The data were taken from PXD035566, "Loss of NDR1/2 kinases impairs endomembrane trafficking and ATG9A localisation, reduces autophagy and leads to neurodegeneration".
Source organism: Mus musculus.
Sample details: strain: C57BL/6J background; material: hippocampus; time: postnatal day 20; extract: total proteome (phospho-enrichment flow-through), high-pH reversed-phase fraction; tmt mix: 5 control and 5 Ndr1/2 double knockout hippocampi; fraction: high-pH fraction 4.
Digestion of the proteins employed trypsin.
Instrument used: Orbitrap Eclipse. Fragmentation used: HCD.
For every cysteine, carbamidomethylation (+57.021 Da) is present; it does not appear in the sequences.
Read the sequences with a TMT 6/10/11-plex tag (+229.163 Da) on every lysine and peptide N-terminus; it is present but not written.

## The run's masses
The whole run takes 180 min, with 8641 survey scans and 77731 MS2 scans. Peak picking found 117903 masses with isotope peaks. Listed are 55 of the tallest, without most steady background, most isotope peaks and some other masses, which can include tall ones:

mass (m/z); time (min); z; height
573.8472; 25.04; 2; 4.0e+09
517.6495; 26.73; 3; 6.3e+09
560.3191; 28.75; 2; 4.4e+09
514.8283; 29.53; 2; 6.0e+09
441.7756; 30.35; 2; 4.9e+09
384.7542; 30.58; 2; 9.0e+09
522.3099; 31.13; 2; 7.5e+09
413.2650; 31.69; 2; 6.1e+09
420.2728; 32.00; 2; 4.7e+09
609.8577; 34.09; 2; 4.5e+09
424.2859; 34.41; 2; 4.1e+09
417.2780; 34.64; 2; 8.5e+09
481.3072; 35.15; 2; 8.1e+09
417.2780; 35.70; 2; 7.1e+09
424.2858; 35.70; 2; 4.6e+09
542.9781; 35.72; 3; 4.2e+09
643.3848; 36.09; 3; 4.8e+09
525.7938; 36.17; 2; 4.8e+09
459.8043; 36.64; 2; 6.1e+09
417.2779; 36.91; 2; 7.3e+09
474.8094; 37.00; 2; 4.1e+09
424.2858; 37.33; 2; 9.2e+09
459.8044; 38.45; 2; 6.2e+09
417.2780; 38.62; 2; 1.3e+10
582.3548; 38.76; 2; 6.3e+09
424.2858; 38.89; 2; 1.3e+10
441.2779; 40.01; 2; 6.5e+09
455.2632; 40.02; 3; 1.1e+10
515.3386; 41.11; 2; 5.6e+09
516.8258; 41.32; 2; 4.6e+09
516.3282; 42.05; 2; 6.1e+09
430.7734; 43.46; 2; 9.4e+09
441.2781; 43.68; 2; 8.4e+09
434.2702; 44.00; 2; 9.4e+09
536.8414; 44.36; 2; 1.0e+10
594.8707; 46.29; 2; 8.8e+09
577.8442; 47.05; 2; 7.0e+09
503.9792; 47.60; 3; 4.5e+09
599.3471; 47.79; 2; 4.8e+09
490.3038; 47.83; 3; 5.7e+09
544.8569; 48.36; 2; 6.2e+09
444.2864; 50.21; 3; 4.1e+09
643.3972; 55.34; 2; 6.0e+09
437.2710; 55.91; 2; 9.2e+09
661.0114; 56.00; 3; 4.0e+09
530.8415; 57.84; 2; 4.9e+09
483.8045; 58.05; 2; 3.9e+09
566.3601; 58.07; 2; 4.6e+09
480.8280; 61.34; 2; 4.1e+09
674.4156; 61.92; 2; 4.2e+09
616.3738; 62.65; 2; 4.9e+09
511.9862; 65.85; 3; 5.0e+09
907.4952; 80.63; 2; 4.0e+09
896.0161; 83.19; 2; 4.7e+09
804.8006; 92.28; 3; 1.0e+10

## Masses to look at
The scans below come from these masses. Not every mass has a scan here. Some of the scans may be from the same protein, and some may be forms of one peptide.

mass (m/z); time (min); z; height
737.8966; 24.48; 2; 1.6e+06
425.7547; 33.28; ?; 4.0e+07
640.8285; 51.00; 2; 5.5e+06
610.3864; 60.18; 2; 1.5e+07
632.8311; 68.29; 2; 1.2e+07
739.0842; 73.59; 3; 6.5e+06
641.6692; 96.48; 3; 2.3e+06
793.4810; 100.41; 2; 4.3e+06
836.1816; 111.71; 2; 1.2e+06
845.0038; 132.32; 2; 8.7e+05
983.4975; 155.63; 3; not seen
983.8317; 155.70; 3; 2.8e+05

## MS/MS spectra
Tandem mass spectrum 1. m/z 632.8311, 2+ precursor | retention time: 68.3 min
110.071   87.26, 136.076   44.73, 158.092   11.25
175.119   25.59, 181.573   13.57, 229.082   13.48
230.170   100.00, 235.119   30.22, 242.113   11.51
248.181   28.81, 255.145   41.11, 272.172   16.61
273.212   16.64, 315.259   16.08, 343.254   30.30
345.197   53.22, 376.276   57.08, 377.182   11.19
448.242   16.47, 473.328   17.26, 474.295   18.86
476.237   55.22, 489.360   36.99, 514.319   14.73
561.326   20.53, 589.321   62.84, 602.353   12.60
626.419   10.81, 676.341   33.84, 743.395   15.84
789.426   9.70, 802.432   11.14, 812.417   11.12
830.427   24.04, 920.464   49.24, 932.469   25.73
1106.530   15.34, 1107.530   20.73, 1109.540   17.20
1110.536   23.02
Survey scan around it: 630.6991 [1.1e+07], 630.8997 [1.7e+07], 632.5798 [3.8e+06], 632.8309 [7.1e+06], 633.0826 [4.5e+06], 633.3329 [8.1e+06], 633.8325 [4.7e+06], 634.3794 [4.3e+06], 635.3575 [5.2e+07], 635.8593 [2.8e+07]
Putative IDs:
1) DMLPGSYPR: 99%
Source protein: NADH dehydrogenase [ubiquinone] 1 beta subcomplex subunit 8, mitochondrial (Ndufb8, Q9D6J5)
Peak identities:
- 230.17: whole tag
- 589.32: b3
- 476.24: b2
- 345.20: b1
- 920.46: y8
- 136.08: Y immonium
- 255.15: y2-NH3
- 676.34: y6
- 175.12: y1
- 830.43: b6
- 561.33: a3
- 272.17: y2
- 448.24: a2
- 743.40: b5
- 242.11: internal-PGS
- 158.09: y1-NH3
- 802.43: a6
- 812.42: b6-H2O
- 789.43: y7

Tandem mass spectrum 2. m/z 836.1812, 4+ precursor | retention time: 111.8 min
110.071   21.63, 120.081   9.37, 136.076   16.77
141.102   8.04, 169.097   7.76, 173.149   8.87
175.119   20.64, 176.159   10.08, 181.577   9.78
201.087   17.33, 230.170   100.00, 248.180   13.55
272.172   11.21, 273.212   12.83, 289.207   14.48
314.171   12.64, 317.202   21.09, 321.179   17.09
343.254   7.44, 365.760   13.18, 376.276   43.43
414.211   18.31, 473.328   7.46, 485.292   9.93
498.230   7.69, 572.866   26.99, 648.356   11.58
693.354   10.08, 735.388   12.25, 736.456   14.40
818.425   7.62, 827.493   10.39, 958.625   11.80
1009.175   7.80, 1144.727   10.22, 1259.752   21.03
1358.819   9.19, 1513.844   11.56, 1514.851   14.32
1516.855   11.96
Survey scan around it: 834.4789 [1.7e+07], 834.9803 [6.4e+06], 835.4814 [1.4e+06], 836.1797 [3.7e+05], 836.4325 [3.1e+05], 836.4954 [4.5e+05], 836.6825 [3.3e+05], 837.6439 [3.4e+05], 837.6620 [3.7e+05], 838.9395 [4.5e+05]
Putative IDs:
1) SPAYSVSTIEPREDLLSPVQDADRFYR selected as M+1: 90%
Source protein: SLIT and NTRK-like protein 5 (Slitrk5, Q810B7)
Peak identities:
- 230.17: whole tag
- 317.20: b1
- 175.12: y1
- 414.21: y6++
- 321.18: y4++
- 136.08: Y immonium
- 289.21: a1
- 735.39: b5
- 648.36: b4
- 485.29: b3
- 120.08: F immonium
- 498.23: internal-PRED

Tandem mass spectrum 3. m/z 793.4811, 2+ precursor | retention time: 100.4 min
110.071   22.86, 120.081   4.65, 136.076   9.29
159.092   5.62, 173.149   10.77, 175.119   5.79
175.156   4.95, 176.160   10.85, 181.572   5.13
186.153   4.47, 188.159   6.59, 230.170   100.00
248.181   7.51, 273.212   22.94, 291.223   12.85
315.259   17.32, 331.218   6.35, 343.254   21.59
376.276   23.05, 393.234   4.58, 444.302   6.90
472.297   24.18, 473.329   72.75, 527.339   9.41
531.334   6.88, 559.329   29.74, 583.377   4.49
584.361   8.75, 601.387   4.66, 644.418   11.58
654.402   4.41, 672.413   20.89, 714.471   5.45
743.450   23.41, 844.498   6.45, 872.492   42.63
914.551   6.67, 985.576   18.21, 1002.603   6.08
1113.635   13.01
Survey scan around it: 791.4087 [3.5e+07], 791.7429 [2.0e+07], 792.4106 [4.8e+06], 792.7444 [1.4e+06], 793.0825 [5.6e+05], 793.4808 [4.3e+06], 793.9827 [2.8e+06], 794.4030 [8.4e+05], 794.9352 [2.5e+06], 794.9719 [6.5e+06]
Putative IDs:
1) IESIAELQPK: 99%
Source protein: SLIT and NTRK-like protein 5 (Slitrk5, Q810B7)
Peak identities:
- 230.17: whole tag
- 473.33: y2
- 872.49: b6
- 559.33: b3
- 472.30: b2
- 743.45: b5
- 376.28: y1
- 343.25: b1
- 672.41: b4
- 985.58: b7
- 315.26: a1
- 1113.64: b8
- 644.42: a4
- 584.36: y3-NH3
- 444.30: a2
- 531.33: a3
- 914.55: y6
- 844.50: a6
- 714.47: y4
- 601.39: y3
- 583.38: y3-H2O
- 654.40: b4-H2O

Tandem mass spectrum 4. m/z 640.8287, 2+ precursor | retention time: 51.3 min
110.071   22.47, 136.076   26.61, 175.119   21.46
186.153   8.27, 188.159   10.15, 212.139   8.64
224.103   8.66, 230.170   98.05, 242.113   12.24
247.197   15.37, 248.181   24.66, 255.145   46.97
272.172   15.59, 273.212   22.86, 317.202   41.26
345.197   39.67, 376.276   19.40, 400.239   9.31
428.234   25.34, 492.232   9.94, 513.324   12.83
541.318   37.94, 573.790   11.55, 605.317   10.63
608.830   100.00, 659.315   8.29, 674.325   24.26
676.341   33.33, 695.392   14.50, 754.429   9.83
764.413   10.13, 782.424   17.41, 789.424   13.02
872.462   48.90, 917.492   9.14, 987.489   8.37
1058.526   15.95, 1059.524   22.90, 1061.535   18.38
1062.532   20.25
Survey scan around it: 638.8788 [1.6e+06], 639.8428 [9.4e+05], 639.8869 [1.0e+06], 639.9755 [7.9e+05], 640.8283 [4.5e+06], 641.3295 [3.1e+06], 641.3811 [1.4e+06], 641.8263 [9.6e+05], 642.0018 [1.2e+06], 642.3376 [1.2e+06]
Against scan 1, this peptide measures about 16.00 Da heavier. Recurring here: that scan's b1, y1, y2, y6 and y7. Shifted by that mass: scan 1's b2 to 492.23, b3 to 605.32.
Putative IDs:
1) DM[+15.9949]LPGSYPR: 99%
Source protein: NADH dehydrogenase [ubiquinone] 1 beta subcomplex subunit 8, mitochondrial (Ndufb8, Q9D6J5)
Peak identities:
- 608.83: precursor-CH4SO++
- 230.17: whole tag
- 872.46: y8-CH4SO
- 255.15: y2-NH3
- 317.20: a1
- 345.20: b1
- 541.32: b3-CH4SO
- 676.34: y6
- 136.08: Y immonium
- 428.23: b2-CH4SO
- 175.12: y1
- 782.42: b6-CH4SO
- 272.17: y2
- 695.39: b5-CH4SO
- 789.42: y7
- 242.11: internal-PGS
- 605.32: b3
- 492.23: b2
- 224.10: internal-PGS-H2O
- 659.32: y6-NH3

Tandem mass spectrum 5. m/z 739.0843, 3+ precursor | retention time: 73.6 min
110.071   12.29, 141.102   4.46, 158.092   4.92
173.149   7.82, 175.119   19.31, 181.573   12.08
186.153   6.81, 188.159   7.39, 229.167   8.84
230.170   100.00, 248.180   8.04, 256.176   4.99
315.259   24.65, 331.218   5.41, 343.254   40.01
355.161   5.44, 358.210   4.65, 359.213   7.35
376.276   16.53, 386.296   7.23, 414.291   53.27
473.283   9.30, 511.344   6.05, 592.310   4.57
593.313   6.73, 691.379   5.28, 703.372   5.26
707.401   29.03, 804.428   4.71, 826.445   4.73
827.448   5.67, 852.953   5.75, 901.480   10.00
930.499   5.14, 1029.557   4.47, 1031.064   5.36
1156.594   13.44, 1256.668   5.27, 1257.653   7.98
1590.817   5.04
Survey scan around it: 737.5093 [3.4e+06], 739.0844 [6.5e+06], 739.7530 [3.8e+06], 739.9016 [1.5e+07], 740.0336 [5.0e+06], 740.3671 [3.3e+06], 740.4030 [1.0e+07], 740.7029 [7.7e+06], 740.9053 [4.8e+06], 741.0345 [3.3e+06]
Putative IDs:
1) LAPPPPRTPEQVTEIANR: 99%
Source protein: Mitochondrial import inner membrane translocase subunit TIM50 (Timm50, Q9D880)
Peak identities:
- 230.17: whole tag
- 414.29: b2
- 343.25: b1
- 707.40: b11++
- 315.26: a1
- 175.12: y1
- 1156.59: y10
- 901.48: y16++
- 473.28: y4
- 1257.65: y11
- 386.30: a2
- 511.34: b3
- 852.95: y15++
- 355.16: internal-PEQ
- 703.37: y6
- 930.50: y8
- 1590.82: y14-NH3
- 158.09: y1-NH3
- 804.43: y14++

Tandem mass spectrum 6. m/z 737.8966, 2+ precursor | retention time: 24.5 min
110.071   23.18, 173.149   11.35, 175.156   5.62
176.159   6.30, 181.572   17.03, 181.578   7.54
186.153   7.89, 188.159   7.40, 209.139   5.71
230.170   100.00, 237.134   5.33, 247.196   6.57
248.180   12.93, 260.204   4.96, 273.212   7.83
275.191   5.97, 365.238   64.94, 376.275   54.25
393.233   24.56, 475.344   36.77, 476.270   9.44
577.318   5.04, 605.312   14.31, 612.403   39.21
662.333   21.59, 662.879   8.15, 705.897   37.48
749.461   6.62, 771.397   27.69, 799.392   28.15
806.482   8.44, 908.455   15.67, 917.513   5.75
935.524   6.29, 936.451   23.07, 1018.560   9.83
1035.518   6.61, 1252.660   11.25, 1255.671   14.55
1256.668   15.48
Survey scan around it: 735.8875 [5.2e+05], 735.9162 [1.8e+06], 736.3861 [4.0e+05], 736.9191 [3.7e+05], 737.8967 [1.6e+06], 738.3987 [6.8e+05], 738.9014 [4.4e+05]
Putative IDs:
1) YM[+15.9949]EGHHVK: 99%
Source protein: Mitochondrial import inner membrane translocase subunit TIM50 (Timm50, Q9D880)
Peak identities:
- 230.17: whole tag
- 365.24: a1
- 376.28: y1
- 612.40: y3
- 705.90: precursor-CH4SO++
- 475.34: y2
- 799.39: b5-CH4SO
- 393.23: b1
- 110.07: H immonium
- 936.45: b6-CH4SO
- 662.33: b4-CH4SO
- 605.31: b3-CH4SO
- 1018.56: y7-CH4SO
- 476.27: b2-CH4SO
- 806.48: y5
- 749.46: y4
- 1035.52: b7-CH4SO
- 935.52: y6
- 917.51: y6-H2O

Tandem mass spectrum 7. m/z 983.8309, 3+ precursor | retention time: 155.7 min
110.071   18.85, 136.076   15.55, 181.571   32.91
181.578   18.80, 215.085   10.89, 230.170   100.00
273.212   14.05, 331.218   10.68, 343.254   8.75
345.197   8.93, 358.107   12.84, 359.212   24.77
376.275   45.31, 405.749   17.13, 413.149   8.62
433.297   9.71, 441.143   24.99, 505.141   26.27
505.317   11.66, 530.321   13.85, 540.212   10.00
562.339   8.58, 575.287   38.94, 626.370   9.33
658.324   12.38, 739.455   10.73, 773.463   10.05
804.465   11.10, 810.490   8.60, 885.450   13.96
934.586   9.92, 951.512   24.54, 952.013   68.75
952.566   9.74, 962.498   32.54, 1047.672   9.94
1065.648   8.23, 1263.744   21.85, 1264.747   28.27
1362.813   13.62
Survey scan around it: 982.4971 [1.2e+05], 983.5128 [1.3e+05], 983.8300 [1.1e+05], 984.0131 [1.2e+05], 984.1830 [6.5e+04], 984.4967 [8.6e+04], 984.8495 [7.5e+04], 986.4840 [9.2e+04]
Putative IDs:
1) ETDM[+15.9949]LNYLIECFDRVGIEEK selected as M+1: 85%
Source protein: Ubiquitin conjugation factor E4 B (Ube4b, Q9ES00)
Peak identities:
- 230.17: whole tag
- 376.28: y1
- 575.29: b3
- 359.21: b1
- 136.08: Y immonium
- 885.45: b6-CH4SO
- 530.32: y7++
- 658.32: b4-CH4SO
- 505.32: y2
- 804.47: y5
- 331.22: a1

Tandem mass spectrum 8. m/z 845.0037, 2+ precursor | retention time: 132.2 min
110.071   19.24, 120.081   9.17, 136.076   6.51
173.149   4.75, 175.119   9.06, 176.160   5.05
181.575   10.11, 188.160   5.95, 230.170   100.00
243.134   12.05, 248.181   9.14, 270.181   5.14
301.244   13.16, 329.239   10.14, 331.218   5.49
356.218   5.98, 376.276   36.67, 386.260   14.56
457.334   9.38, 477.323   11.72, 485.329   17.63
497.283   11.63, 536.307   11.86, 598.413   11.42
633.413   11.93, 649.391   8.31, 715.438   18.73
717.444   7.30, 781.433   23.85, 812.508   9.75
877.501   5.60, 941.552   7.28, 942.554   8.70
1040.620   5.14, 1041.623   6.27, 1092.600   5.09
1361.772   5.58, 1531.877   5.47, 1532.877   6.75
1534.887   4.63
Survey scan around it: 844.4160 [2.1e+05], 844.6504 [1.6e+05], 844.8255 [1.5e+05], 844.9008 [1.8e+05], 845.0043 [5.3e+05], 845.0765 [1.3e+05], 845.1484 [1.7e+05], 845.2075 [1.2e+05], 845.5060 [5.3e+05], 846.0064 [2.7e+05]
Putative IDs:
1) VGVLVDEVICK: 99%
Source protein: SLIT and NTRK-like protein 5 (Slitrk5, Q810B7)
Peak identities:
- 230.17: whole tag
- 376.28: y1
- 485.33: b3
- 386.26: b2
- 301.24: a1
- 536.31: y2
- 598.41: b4
- 329.24: b1
- 812.51: b6
- 457.33: a3
- 942.55: b7 13C
- 649.39: y3
- 941.55: b7
- 1041.62: b8 13C
- 877.50: y5
- 270.18: internal-GVL
- 1040.62: b8

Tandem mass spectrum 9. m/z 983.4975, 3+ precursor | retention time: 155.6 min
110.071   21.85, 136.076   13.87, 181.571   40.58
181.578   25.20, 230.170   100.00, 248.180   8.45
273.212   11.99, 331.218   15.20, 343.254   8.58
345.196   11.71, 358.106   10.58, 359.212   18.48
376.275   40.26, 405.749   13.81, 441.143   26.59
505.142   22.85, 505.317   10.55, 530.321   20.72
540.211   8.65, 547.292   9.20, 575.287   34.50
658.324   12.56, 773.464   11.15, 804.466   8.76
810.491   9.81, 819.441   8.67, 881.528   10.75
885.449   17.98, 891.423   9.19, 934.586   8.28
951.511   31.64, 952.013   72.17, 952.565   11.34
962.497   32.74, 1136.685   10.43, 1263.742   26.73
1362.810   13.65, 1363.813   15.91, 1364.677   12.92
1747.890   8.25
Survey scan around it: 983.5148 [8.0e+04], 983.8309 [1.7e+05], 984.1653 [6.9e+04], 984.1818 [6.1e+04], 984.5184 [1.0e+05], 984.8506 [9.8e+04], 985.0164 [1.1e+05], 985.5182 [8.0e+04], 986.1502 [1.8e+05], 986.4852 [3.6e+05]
Putative IDs:
1) ETDM[+15.9949]LNYLIECFDRVGIEEK: 90%
Source protein: Ubiquitin conjugation factor E4 B (Ube4b, Q9ES00)
Peak identities:
- 230.17: whole tag
- 376.28: y1
- 575.29: b3
- 530.32: y7++
- 359.21: b1
- 885.45: b6-CH4SO
- 331.22: a1
- 136.08: Y immonium
- 658.32: b4-CH4SO
- 505.32: y2
- 547.29: a3
- 804.47: y5

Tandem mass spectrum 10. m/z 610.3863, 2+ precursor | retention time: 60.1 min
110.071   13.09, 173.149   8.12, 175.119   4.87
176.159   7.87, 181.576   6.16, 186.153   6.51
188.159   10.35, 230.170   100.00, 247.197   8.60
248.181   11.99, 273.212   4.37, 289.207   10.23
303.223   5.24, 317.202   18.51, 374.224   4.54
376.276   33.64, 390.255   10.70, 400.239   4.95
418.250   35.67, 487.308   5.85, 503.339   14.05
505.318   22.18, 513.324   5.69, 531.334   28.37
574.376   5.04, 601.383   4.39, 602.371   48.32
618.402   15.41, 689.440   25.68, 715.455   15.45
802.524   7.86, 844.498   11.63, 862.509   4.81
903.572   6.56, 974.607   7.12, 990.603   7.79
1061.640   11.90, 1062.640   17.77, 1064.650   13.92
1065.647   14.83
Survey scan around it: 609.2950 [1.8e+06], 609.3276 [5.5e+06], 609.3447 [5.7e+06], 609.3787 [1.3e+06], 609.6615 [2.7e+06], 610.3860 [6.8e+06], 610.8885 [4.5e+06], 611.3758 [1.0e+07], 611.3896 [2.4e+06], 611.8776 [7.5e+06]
Putative IDs:
1) STIAIEK: 99%
Source protein: Ubiquitin conjugation factor E4 B (Ube4b, Q9ES00)
Peak identities:
- 230.17: whole tag
- 602.37: b4
- 418.25: b2
- 376.28: y1
- 531.33: b3
- 689.44: y4
- 505.32: y2
- 317.20: b1
- 715.46: b5
- 618.40: y3
- 503.34: a3
- 844.50: b6
- 390.26: a2
- 289.21: a1
- 802.52: y5
- 903.57: y6
- 487.31: y2-H2O
- 513.32: b3-H2O
- 574.38: a4
- 400.24: b2-H2O
- 601.38: precursor-H2O++

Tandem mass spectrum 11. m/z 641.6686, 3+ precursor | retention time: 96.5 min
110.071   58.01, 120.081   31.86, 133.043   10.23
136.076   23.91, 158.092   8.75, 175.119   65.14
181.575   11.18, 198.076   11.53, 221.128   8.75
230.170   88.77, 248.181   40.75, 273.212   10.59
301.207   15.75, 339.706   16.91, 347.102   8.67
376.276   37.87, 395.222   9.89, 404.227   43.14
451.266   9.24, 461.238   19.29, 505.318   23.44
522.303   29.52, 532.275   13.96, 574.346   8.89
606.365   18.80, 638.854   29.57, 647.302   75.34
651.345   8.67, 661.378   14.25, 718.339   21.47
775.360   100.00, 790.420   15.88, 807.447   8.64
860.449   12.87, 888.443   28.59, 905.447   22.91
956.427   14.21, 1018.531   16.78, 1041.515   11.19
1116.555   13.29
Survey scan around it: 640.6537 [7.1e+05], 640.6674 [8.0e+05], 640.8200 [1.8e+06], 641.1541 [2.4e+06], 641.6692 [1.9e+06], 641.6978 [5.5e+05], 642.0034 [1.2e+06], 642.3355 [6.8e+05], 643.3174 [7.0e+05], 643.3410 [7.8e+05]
Putative IDs:
1) ACADAGLLDESFLRR: 99%
Source protein: Ubiquitin conjugation factor E4 B (Ube4b, Q9ES00)
Peak identities:
- 775.36: b6
- 230.17: whole tag
- 647.30: b4
- 175.12: y1
- 404.23: y6++
- 120.08: F immonium
- 638.85: y11++
- 888.44: b7
- 905.45: y7-NH3
- 718.34: b5
- 461.24: b2
- 339.71: y5++
- 1018.53: y8-NH3
- 790.42: y6-NH3
- 301.21: b1
- 661.38: y5-NH3
- 532.28: b3
- 1116.56: b9
- 860.45: a7
- 273.21: a1
- 133.04: C(cam) immonium
- 395.22: y6-H2O++
- 574.35: y4-NH3
- 158.09: y1-NH3
- 347.10: internal-CAD
- 807.45: y6

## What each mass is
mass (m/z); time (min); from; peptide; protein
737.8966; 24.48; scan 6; YM[+15.9949]EGHHVK; Timm50
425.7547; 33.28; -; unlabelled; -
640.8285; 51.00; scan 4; DM[+15.9949]LPGSYPR; Ndufb8
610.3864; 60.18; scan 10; STIAIEK; Ube4b
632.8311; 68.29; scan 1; DMLPGSYPR; Ndufb8
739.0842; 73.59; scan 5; LAPPPPRTPEQVTEIANR; Timm50
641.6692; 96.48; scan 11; ACADAGLLDESFLRR; Ube4b
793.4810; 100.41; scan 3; IESIAELQPK; Slitrk5
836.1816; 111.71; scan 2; SPAYSVSTIEPREDLLSPVQDADRFYR selected as M+1; Slitrk5
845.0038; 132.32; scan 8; VGVLVDEVICK; Slitrk5
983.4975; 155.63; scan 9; ETDM[+15.9949]LNYLIECFDRVGIEEK; Ube4b
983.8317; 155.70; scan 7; ETDM[+15.9949]LNYLIECFDRVGIEEK selected as M+1; Ube4b

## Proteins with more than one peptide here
- Scans 2, 3 and 8: 3 peptides of SLIT and NTRK-like protein 5 (Slitrk5, Q810B7). These scans cover residues 398-407, 583-593 and 829-855 of its 957 residues.
- Scans 5 and 6: 2 peptides of Mitochondrial import inner membrane translocase subunit TIM50 (Timm50, Q9D880). These scans cover residues 26-43 and 225-232 of its 353 residues.
- Scans 7, 9, 10 and 11: 3 peptides of Ubiquitin conjugation factor E4 B (Ube4b, Q9ES00). These scans cover residues 294-313, 699-713 and 1068-1074 of its 1173 residues.